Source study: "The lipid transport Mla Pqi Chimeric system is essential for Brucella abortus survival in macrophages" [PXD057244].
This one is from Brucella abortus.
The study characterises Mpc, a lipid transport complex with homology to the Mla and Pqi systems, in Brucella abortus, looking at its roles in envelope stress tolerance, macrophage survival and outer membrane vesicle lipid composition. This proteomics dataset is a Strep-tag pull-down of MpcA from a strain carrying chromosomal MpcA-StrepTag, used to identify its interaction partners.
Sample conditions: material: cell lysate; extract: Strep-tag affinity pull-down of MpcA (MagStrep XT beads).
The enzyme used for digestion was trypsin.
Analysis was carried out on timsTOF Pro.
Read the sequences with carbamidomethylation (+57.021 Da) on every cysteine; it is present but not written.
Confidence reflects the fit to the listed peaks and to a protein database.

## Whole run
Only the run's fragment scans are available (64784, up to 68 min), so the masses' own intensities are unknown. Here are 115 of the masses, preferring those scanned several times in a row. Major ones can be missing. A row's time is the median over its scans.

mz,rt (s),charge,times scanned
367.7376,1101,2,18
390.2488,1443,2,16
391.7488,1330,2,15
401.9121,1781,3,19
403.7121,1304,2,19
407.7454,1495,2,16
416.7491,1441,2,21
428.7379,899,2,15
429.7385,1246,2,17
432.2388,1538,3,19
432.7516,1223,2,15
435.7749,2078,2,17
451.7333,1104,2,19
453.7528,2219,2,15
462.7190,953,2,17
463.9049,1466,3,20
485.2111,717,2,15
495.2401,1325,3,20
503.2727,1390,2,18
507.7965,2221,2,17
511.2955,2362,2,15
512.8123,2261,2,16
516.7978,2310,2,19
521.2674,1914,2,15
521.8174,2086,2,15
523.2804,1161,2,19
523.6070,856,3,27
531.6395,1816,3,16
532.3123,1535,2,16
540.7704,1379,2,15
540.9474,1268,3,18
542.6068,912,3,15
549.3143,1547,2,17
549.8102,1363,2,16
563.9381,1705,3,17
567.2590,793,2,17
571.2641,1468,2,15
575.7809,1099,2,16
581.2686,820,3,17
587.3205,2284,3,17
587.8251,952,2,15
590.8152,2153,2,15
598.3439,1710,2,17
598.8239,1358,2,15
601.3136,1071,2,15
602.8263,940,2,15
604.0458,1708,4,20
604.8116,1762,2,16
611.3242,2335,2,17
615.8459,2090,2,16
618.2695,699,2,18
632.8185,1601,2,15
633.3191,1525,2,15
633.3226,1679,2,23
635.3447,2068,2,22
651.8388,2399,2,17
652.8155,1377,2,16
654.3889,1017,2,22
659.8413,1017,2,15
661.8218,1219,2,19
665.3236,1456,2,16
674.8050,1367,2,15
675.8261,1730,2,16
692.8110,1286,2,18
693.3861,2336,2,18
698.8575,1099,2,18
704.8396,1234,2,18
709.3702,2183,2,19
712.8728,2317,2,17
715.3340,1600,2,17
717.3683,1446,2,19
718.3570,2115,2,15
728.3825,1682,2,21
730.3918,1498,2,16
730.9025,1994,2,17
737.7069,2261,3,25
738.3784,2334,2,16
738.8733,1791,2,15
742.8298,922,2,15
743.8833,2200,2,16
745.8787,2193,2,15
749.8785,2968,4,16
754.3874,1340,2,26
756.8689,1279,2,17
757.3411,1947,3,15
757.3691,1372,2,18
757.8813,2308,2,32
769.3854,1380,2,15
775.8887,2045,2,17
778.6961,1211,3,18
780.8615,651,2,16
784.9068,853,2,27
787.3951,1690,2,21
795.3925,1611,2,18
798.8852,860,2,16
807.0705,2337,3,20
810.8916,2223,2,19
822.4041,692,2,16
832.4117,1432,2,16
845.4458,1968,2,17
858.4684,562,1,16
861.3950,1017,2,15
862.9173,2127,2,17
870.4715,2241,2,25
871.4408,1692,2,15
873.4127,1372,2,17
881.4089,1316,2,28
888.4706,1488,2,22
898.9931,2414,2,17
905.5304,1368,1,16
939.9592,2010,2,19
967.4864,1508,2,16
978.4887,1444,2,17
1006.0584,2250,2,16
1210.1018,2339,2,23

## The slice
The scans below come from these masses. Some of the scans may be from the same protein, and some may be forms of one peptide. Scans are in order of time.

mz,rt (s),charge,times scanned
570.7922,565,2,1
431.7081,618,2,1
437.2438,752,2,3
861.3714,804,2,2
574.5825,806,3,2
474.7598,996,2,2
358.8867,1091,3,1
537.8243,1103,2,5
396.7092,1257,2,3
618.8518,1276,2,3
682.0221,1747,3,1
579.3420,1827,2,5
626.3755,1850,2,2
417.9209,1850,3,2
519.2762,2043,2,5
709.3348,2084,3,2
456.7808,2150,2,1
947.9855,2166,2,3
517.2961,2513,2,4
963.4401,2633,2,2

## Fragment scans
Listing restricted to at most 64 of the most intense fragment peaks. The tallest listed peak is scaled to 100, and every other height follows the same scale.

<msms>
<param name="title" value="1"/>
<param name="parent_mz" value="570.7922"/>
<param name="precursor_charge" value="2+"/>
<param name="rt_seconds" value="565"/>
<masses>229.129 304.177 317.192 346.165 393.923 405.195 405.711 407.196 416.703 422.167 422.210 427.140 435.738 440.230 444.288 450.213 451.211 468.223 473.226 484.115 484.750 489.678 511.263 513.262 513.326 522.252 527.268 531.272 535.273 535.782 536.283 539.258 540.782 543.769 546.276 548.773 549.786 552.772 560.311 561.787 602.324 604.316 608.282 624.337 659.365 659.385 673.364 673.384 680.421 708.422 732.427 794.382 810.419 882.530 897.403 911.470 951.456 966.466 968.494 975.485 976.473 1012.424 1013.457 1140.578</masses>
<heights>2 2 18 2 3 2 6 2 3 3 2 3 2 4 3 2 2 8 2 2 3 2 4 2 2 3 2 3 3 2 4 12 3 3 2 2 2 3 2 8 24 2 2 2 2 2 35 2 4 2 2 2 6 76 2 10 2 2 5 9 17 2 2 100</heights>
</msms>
Potential peptides:
1) ATGTHAIGDAAR (99%)
Peak annotations: y3 +AAR = 317.192; y6 +IGD = 602.324; y7 +A = 673.364; y8 +H = 810.419; y8(2+) = 405.711; y9 +T = 911.470; y10 +G = 968.494; y10(2+) = 484.750; y11(2+) +T = 535.273; b5 = 468.223; b6 +A = 539.258; b11 = 966.466; y2-NH3 = 229.129; y10-NH3 = 951.456; b5-H2O = 450.213; a6 = 511.263; prec-H2O(2+) = 561.787; prec = 1140.578

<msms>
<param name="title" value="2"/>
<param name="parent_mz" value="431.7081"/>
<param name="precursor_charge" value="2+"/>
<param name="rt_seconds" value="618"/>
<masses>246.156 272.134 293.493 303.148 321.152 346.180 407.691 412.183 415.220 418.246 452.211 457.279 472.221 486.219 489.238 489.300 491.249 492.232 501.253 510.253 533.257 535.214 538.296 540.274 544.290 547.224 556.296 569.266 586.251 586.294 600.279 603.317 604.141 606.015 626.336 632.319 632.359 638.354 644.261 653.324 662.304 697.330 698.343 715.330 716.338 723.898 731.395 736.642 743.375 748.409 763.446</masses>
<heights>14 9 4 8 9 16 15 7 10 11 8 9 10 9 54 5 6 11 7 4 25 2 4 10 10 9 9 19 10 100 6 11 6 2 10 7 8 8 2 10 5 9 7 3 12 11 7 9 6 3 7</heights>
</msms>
Potential peptides:
1) FEPGQER (95%)
Peak annotations: y4 = 489.238; y5 +P = 586.294; y6 +E = 715.330; y4-NH3 = 472.221; y5-NH3 = 569.266; y6-H2O = 697.330; a3 = 346.180; EPGQ internal = 412.183

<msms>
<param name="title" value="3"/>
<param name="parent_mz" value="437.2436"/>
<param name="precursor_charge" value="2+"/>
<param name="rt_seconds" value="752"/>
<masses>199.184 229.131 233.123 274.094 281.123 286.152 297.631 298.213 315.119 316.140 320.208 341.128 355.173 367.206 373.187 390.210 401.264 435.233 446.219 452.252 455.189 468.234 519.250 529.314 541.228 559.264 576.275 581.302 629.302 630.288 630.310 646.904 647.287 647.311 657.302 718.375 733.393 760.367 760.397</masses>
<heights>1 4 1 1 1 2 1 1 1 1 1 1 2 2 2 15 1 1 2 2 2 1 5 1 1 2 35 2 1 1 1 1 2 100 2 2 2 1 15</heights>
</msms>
Potential peptides:
1) LLAGESGAR (99%)
Peak annotations: y4 = 390.210; y5 +E = 519.250; y6 +G = 576.275; y7 +A = 647.311; y8 +L = 760.397; b3 +LLA = 298.213; y2-NH3 = 229.131; y3-NH3 = 286.152; y4-NH3 = 373.187; y7-H2O = 629.302; y7-NH3 = 630.288; a2 = 199.184

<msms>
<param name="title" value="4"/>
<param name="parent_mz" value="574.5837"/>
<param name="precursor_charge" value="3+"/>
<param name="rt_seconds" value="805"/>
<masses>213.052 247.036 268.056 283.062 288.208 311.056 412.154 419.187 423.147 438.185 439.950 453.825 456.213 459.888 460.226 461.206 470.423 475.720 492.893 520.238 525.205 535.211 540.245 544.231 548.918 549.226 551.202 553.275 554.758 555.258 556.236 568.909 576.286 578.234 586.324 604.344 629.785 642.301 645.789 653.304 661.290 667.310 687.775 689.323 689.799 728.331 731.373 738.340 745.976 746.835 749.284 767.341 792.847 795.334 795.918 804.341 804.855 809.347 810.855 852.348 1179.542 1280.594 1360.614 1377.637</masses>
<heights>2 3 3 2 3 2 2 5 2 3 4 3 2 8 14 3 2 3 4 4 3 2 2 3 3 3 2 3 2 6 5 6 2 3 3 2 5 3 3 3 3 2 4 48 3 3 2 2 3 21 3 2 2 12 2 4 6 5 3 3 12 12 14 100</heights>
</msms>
Potential peptides:
1) NDDPTAASRPYDEDR (99%)
Peak annotations: y3 +EDR = 419.187; y7(2+) = 475.720; y9(2+) +AS = 554.758; y10 +A = 1179.542; y11 +T = 1280.594; y12 +P = 1377.637; y12(2+) = 689.323; y13(2+) +D = 746.835; y14(2+) +D = 804.341; y12-NH3 = 1360.614; y14-H2O(2+) = 795.334; b2-NH3 = 213.052; prec-NH3(3+) = 568.909

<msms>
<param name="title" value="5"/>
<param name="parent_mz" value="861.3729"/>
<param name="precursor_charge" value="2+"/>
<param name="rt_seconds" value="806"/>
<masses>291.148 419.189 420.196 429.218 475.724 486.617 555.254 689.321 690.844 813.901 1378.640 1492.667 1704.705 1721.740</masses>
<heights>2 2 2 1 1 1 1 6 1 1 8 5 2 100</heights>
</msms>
The same neutral mass as scan 4, in a different charge state and at about the same time. Shared peaks include scan 4's y3, y7(2+) and y12(2+).
Potential peptides:
1) NDDPTAASRPYDEDR (90%)
Peak annotations: y3 +EDR = 419.189; y7(2+) = 475.724; y12(2+) = 689.321; y13 +D = 1492.667; prec = 1721.740

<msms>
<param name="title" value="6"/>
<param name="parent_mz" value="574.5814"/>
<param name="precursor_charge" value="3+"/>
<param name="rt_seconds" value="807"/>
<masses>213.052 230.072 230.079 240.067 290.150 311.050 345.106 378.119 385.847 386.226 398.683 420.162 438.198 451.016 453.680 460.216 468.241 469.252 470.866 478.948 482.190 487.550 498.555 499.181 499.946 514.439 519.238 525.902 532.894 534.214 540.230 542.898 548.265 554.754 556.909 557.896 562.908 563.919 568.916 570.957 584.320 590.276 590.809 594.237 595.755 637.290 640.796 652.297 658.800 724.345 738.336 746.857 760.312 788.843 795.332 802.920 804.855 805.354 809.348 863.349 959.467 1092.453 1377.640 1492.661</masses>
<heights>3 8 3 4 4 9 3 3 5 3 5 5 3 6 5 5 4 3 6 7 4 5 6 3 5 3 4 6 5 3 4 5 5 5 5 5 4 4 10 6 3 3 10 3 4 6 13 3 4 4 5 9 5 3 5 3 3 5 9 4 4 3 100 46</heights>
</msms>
Potential peptides:
1) NDDPTAASRPYDEDR (99%)
Peak annotations: y2 +DR = 290.150; y4 +DE = 534.214; y8(2+) = 519.238; y9(2+) +A = 554.754; y10(2+) +A = 590.276; y11(2+) +T = 640.796; y12 +P = 1377.640; y13 +D = 1492.661; b2 +ND = 230.079; b3 +D = 345.106; y13-NH3(2+) = 738.336; b2-NH3 = 213.052; prec-NH3(3+) = 568.916; PTAASR internal = 584.320

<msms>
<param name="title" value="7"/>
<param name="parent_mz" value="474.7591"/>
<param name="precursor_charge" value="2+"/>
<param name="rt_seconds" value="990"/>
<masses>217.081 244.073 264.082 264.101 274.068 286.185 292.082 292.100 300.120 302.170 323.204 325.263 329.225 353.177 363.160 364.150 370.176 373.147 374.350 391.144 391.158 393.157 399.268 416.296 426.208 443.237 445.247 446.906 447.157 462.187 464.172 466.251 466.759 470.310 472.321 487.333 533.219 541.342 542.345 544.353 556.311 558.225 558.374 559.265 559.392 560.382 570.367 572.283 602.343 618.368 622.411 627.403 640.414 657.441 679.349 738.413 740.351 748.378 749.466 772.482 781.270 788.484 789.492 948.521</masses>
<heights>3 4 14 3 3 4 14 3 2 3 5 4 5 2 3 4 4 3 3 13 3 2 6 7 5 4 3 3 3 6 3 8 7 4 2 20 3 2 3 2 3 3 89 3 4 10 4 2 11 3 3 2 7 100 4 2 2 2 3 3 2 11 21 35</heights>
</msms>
Potential peptides:
1) CMVAALKR (99%)
Peak annotations: y3 +LKR = 416.296; y4 +A = 487.333; y5 +A = 558.374; y6 +V = 657.441; y6(2+) = 329.225; y7 +M = 788.484; b2 +CM = 292.082; b3 +V = 391.144; b4 +A = 462.187; b5 +A = 533.219; y2-NH3 = 286.185; y3-NH3 = 399.268; y4-NH3 = 470.310; y5-NH3 = 541.342; y6-NH3 = 640.414; b2-H2O = 274.068; a2 = 264.082; prec-NH3(2+) = 466.251

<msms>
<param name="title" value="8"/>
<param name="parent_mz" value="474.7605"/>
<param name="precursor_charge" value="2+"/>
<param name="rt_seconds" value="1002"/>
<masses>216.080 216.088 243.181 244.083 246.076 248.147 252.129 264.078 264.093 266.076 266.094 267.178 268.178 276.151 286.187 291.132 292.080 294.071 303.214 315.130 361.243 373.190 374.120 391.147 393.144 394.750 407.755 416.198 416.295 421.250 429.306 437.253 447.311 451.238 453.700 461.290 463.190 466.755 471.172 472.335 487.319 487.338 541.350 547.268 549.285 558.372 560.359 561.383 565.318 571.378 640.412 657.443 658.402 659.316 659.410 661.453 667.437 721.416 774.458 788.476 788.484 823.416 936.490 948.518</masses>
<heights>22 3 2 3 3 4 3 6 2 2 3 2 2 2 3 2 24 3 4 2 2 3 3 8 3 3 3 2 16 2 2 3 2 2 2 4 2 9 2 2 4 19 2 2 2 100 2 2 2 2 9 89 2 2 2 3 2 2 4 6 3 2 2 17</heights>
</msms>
Same precursor as scan 7 and at about the same time. Recurring here: that scan's b2, b3, y3, y4, y5, y6 and y7.
Potential peptides:
1) CMVAALKR (99%)
Peak annotations: y2 +KR = 303.214; y3 +L = 416.295; y4 +A = 487.338; y5 +A = 558.372; y6 +V = 657.443; y7 +M = 788.484; y7(2+) = 394.750; b2 +CM = 292.080; b3 +V = 391.147; y2-NH3 = 286.187; y5-NH3 = 541.350; y6-NH3 = 640.412; prec = 948.518; MVAA internal = 373.190

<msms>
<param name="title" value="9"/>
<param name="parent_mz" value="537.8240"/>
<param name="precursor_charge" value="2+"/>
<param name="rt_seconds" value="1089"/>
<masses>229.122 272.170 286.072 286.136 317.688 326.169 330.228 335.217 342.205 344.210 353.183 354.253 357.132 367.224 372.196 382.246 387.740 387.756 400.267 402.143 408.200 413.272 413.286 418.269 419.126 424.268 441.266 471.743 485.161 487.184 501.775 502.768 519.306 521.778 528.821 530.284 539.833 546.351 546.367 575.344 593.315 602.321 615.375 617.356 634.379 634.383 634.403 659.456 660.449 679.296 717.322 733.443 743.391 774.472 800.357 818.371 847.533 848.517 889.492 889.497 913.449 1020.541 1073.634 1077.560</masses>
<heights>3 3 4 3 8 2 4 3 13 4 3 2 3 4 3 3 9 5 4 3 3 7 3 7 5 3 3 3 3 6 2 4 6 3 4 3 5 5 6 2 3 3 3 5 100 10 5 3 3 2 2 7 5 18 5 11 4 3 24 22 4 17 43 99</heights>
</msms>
Potential peptides:
1) IDLVPHKPR (98%)
Peak annotations: y2 +PR = 272.170; y3 +K = 400.267; y5 +PH = 634.379; y5(2+) = 317.688; y6 +V = 733.443; y6(2+) = 367.224; b2 +ID = 229.122; b3 +L = 342.205; b4 +V = 441.266; y5-NH3 = 617.356; a4 = 413.272; prec-H2O(2+) = 528.821

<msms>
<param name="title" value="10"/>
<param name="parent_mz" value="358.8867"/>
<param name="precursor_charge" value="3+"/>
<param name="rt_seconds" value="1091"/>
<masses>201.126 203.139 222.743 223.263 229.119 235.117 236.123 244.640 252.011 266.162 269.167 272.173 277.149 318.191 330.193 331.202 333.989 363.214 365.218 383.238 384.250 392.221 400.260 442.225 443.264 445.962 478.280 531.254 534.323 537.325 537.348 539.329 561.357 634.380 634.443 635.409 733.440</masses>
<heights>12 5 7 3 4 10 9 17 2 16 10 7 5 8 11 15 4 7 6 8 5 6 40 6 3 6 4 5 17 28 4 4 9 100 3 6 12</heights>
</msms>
Same neutral mass as scan 9, at another charge and at about the same time. Recurring here: that scan's b2, y2, y3, y5 and y6.
Potential peptides:
1) IDLVPHKPR (99%)
Peak annotations: y2 +PR = 272.173; y3 +K = 400.260; y4 +H = 537.325; y4(2+) = 269.167; y5 +P = 634.380; y6 +V = 733.440; b2 +ID = 229.119; y3-NH3 = 383.238; a2 = 201.126; PH internal = 235.117; HK internal = 266.162; PHK internal = 363.214

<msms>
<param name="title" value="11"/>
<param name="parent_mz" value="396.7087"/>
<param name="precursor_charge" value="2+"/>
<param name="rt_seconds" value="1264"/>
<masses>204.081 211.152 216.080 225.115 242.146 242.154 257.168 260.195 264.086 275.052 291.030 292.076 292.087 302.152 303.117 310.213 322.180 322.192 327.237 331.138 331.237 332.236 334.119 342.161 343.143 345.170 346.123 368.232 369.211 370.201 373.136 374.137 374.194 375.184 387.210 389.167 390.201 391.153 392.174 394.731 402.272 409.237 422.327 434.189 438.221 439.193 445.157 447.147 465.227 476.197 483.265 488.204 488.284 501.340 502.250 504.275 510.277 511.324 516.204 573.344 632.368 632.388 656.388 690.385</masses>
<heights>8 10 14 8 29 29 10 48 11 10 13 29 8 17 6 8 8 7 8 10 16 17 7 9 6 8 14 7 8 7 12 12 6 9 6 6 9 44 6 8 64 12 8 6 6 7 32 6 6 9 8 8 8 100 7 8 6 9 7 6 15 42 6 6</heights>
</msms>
Relative to scan 7, this peptide measures about 156.10 Da lighter. The peaks in common include scan 7's b2 and b3. Shifted by that mass: scan 7's y3 to 260.195 (y2 here), y4 to 331.237 (y3 here), y5 to 402.272 (y4 here), y6 to 501.340 (y5 here), y7 to 632.388 (y6 here).
Potential peptides:
1) CMVAALK (99%)
Peak annotations: y2 +LK = 260.195; y3 +A = 331.237; y4 +A = 402.272; y5 +V = 501.340; y6 +M = 632.388; b2 +CM = 292.076; b3 +V = 391.153; b3-H2O = 373.136; a2 = 264.086; MVA internal = 302.152

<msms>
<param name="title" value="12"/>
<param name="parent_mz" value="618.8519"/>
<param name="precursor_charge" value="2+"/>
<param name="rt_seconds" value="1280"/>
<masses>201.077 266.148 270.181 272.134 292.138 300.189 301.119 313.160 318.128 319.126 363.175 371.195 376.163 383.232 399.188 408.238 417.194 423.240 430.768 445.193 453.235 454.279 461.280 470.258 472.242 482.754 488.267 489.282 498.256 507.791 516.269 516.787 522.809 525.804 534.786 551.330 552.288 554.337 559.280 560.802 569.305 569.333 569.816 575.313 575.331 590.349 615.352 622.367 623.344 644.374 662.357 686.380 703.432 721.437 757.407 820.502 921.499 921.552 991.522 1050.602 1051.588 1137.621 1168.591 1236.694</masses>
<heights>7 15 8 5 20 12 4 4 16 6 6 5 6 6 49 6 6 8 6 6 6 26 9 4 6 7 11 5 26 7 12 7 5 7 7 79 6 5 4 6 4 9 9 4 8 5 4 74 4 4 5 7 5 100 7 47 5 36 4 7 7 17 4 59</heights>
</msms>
Potential peptides: unassigned

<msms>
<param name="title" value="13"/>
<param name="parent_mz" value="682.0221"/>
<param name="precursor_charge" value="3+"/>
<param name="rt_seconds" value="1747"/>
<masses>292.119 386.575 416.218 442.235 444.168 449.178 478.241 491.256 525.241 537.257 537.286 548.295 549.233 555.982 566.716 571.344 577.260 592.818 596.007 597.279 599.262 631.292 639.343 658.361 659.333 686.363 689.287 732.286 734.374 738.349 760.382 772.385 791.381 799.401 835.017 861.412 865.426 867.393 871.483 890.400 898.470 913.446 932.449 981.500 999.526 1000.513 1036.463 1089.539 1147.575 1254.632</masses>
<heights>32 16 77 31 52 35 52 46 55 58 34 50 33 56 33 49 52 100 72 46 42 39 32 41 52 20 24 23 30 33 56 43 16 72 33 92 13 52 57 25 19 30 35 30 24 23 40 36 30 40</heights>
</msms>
Potential peptides: none found

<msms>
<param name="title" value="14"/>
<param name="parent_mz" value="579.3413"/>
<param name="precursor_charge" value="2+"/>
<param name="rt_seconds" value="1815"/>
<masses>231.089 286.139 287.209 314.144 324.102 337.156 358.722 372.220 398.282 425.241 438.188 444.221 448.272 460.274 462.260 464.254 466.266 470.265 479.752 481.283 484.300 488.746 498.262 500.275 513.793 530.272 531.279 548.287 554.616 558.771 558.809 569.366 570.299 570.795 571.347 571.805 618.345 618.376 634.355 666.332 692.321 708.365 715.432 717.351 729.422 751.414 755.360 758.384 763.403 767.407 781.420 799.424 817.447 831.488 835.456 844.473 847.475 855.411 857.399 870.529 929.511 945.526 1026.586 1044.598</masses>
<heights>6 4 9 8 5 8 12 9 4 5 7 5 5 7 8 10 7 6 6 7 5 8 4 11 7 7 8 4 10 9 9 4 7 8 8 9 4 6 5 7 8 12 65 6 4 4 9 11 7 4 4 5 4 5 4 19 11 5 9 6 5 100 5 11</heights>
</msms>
Potential peptides: no peptide assigned

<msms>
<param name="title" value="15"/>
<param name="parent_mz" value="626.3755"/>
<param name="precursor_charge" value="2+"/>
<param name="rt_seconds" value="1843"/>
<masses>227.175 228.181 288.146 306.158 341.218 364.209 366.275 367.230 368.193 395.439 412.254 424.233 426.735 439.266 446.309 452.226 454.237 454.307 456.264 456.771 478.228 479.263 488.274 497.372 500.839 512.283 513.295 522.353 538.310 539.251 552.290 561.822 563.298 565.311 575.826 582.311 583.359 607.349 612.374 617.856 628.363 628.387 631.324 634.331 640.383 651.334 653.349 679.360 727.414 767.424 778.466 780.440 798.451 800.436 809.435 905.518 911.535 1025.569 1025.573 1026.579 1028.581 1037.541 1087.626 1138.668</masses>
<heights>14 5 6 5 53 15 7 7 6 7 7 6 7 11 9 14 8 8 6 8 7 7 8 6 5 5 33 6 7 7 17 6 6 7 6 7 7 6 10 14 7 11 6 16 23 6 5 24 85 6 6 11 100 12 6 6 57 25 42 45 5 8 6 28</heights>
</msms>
Potential peptides:
1) LINLASGHVSIK (99%)
Peak annotations: y5 = 583.359; y6 +G = 640.383; y7 +S = 727.414; y7(2+) = 364.209; y8 +A = 798.451; y9 +L = 911.535; y9(2+) = 456.264; y10 +N = 1025.573; y10(2+) = 513.295; y11 +I = 1138.668; b2 +LI = 227.175; b3 +N = 341.218; b4 +L = 454.307; b6 +AS = 612.374; b9 +GHV = 905.518; y8-H2O = 780.440; b10-NH3(2+) = 488.274; b11-H2O = 1087.626; prec-NH3(2+) = 617.856; b2+i = 228.181; y10+i = 1026.579

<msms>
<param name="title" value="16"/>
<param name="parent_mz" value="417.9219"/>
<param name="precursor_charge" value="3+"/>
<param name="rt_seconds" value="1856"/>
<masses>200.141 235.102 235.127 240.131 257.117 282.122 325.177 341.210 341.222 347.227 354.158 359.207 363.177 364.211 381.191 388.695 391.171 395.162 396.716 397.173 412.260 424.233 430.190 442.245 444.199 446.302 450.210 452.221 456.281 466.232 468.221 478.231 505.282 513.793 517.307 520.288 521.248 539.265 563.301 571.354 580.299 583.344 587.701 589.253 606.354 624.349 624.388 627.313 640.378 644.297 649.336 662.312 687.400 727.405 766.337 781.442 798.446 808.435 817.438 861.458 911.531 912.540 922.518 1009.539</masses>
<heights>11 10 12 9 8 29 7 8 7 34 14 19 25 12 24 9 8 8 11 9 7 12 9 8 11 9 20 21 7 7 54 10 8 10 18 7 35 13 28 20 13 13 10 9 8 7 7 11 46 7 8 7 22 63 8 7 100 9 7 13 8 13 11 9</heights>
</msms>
Same neutral mass as scan 15, in a different charge state and at about the same time. Shared peaks include that scan's b3, y6, y7, y7(2+), y8 and y9.
Potential peptides:
1) LINLASGHVSIK (99%)
Peak annotations: y3 +SIK = 347.227; y4 +V = 446.302; y6 +GH = 640.378; y7 +S = 727.405; y7(2+) = 364.211; y8 +A = 798.446; y9 +L = 911.531; b3 +LIN = 341.222; SGHV internal = 381.191

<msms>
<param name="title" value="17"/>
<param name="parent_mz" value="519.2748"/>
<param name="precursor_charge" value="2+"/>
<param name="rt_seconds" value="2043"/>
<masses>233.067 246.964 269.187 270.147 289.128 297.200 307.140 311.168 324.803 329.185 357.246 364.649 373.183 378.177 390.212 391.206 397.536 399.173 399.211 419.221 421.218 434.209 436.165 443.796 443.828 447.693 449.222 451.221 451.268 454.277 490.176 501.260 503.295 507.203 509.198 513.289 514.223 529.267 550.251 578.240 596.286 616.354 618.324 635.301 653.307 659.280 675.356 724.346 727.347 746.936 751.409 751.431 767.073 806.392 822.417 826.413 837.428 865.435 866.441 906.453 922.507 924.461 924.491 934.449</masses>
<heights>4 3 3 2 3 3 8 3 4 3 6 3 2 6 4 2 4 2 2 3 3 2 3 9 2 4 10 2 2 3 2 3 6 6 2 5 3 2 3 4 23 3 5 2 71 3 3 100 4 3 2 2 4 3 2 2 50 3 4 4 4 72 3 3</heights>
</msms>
Potential peptides:
1) ISLAGFAACK (99%)
Peak annotations: y2 +CK = 307.140; y3 +A = 378.177; y4 +A = 449.222; y5 +F = 596.286; y6 +G = 653.307; y7 +A = 724.346; y8 +L = 837.428; y8(2+) = 419.221; y9 +S = 924.461; y9-H2O = 906.453; SLAG internal = 329.185

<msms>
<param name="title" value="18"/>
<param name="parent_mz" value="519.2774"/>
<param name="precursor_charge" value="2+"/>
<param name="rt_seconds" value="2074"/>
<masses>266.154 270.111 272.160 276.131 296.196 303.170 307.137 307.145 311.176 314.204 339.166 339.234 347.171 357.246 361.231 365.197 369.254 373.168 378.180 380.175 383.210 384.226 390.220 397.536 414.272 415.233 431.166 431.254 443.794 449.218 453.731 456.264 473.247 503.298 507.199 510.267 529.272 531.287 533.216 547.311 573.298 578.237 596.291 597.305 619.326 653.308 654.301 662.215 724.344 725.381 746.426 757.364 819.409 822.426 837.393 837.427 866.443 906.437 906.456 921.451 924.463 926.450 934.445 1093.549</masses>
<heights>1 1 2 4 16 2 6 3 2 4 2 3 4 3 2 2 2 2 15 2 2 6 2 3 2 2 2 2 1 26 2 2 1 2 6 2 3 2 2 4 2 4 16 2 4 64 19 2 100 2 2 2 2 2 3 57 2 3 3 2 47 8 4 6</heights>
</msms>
The same precursor as scan 17. Shared peaks include scan 17's y2, y3, y4, y5, y6, y7, y8 and y9.
Potential peptides:
1) ISLAGFAACK (99%)
Peak annotations: y2 +CK = 307.145; y3 +A = 378.180; y4 +A = 449.218; y5 +F = 596.291; y6 +G = 653.308; y7 +A = 724.344; y8 +L = 837.427; y9 +S = 924.463; b3 +ISL = 314.204; y9-H2O = 906.456; y9-H2O(2+) = 453.731; b3-H2O = 296.196; prec-H2O(2+) = 510.267; SLA internal = 272.160; AGFA internal = 347.171

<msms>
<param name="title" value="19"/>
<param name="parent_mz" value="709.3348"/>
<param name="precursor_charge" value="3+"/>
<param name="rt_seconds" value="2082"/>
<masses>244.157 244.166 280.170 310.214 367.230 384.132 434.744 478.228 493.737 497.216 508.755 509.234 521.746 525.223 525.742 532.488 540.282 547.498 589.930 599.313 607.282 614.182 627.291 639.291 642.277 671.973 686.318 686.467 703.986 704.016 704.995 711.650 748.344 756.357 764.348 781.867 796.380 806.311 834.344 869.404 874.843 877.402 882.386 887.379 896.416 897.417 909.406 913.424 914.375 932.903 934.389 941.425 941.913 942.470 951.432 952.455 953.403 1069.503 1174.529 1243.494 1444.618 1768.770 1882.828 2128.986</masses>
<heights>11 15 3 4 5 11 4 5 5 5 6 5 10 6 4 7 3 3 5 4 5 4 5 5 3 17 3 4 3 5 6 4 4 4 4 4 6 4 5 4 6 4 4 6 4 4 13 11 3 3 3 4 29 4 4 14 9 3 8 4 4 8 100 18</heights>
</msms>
Potential peptides:
1) IPVGDGTN[+0.9840]GTFNPDLHMDPK (70%)
2) something unlisted (30%)
Peak annotations: y2 +PK = 244.166; y5 +HMD = 627.291; y8 +PDL = 952.455; y10(2+) +FN = 607.282; y12(2+) +GT = 686.318; y18(3+) = 639.291; b3 +IPV = 310.214; b4 +G = 367.230; b10 = 913.424; b12 +FN = 1174.529; b18 = 1882.828; b18(2+) = 941.913; b10-NH3 = 896.416; b18-H2O(2+) = 932.903; HMD internal = 384.132; DLHM internal = 497.216; b10-NH3+i = 897.417

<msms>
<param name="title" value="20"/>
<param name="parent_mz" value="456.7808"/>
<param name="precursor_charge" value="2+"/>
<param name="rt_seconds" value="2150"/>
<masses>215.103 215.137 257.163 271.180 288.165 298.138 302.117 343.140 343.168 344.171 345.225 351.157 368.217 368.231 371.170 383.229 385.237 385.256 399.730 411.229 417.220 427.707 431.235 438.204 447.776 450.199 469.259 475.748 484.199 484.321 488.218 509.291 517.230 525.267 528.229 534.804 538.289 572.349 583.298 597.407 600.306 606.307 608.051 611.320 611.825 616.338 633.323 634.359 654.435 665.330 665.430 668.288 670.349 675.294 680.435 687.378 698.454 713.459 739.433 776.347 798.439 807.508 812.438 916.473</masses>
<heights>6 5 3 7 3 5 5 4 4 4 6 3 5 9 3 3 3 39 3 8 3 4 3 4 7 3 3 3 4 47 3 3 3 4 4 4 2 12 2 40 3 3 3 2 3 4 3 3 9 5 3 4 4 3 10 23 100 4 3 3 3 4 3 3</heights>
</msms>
Potential peptides:
1) DVTLVPIR (99%)
Peak annotations: y3 +PIR = 385.256; y4 +V = 484.321; y5 +L = 597.407; y6 +T = 698.454; b2 +DV = 215.103; y2-NH3 = 271.180; y3-NH3 = 368.231; y6-H2O = 680.435; b3-H2O = 298.138; b4-H2O = 411.229; prec-H2O(2+) = 447.776; TL internal = 215.137

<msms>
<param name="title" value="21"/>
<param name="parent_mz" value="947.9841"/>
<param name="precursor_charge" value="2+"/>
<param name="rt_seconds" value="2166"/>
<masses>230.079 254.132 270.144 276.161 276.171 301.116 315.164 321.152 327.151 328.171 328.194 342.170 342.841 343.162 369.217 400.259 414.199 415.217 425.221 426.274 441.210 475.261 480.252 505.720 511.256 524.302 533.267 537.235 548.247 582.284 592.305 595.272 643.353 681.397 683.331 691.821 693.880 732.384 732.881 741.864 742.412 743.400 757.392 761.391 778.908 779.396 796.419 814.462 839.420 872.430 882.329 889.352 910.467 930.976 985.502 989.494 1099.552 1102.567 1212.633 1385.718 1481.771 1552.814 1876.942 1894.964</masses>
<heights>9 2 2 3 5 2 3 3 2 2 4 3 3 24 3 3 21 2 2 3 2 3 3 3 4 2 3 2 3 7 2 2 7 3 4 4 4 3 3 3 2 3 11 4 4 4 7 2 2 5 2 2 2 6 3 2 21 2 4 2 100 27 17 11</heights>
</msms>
Potential peptides:
1) DNIAPATLNLDNPAAQTR (99%)
Peak annotations: y2 +TR = 276.171; y4 +AQ = 475.261; y6 +PA = 643.353; y7 +N = 757.392; y8 +D = 872.430; y9 +L = 985.502; y10 +N = 1099.552; y11 +L = 1212.633; y14 +PAT = 1481.771; y15 +A = 1552.814; b2 +DN = 230.079; b3 +I = 343.162; b4 +A = 414.199; b5 +P = 511.256; b6 +A = 582.284; b7 +T = 683.331; b8 +L = 796.419; b9 +N = 910.467; y14-H2O(2+) = 732.384; y14-NH3(2+) = 732.881; b8-NH3 = 779.396; a3 = 315.164; prec = 1894.964; PAT internal = 270.144

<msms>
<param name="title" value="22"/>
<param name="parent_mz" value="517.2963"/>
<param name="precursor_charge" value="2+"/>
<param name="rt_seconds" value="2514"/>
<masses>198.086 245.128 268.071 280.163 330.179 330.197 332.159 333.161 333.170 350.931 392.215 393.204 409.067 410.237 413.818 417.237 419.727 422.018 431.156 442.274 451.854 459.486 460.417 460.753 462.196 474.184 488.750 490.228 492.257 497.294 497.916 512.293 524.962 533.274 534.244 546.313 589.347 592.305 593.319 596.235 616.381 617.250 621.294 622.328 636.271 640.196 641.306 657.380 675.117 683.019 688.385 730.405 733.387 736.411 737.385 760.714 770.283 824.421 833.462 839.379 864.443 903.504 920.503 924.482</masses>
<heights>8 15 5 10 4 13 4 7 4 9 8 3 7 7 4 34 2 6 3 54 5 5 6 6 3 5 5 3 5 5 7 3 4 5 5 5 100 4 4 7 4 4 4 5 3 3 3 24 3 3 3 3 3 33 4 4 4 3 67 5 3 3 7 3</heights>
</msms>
Potential peptides:
1) ISPFFIPGR (99%)
Peak annotations: y4 = 442.274; y5 +F = 589.347; y6 +F = 736.411; y7 +P = 833.462; y7(2+) = 417.237; y8 +S = 920.503; y8(2+) = 460.753; b5 = 592.305; b3-H2O = 280.163; PF internal = 245.128; SPF internal = 332.159

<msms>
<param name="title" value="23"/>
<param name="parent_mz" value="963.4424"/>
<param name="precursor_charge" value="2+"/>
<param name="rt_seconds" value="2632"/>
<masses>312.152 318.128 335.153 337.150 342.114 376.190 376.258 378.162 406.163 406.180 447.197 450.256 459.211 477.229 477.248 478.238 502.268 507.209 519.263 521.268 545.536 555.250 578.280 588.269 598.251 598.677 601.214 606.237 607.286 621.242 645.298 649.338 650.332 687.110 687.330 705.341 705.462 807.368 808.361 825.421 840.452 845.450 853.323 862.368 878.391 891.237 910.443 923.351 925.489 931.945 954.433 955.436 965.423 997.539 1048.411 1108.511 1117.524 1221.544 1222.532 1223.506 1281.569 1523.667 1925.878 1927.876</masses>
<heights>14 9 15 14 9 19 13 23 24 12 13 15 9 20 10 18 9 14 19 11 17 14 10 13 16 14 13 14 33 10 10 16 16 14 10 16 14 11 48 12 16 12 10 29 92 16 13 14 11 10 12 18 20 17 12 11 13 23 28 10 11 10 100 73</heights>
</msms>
Potential peptides:
1) VTEFEVDDLACQIACR (90%)
Peak annotations: y2 +CR = 335.153; y3 +A = 406.180; y4 +I = 519.263; y6 +CQ = 807.368; y7 +A = 878.391; y10 +DDL = 1221.544; b4 = 477.229; b6 +EV = 705.341; y2-NH3 = 318.128; b3-H2O = 312.152; b5-H2O = 588.269; b6-H2O = 687.330; prec-H2O(2+) = 954.433; TEF internal = 378.162

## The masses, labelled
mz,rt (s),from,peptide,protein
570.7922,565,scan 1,ATGTHAIGDAAR,fabF
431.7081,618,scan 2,FEPGQER,ureB1
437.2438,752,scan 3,LLAGESGAR,fabF
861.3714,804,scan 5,NDDPTAASRPYDEDR,fabF
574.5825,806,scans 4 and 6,NDDPTAASRPYDEDR,fabF
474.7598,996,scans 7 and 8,CMVAALKR,fabF
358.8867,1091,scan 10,IDLVPHKPR,fabF
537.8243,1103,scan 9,IDLVPHKPR,fabF
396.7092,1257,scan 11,CMVAALK,fabF
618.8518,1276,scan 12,not assigned,-
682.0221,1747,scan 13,not assigned,-
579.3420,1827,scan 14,not assigned,-
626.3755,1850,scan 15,LINLASGHVSIK,fabF
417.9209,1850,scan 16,LINLASGHVSIK,fabF
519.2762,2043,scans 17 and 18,ISLAGFAACK,fabF
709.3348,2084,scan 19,IPVGDGTN[+0.9840]GTFNPDLHMDPK (uncertain),"fabF, if the peptide is right"
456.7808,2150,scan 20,DVTLVPIR,ureB1
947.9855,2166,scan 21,DNIAPATLNLDNPAAQTR,fabF
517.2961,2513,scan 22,ISPFFIPGR,fabF
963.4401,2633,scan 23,VTEFEVDDLACQIACR,fabF

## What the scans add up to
- Scans 1, 3, 4, 5, 6, 7, 8, 9, 10, 11, 15, 16, 17, 18, 21, 22 and 23: 11 peptides of 3-oxoacyl-[acyl-carrier-protein] synthase 2 (fabF, Q57EQ6). These scans cover residues 26-34, 36-51, 136-156, 171-182, 204-213, 220-234, 290-297 and 366-392 of its 420 residues. Scan 19 may belong here too.
- Scans 2 and 20: 2 peptides of Urease subunit beta 1 (ureB1, P0C1D5). These scans cover residues 71-85 of its 101 residues.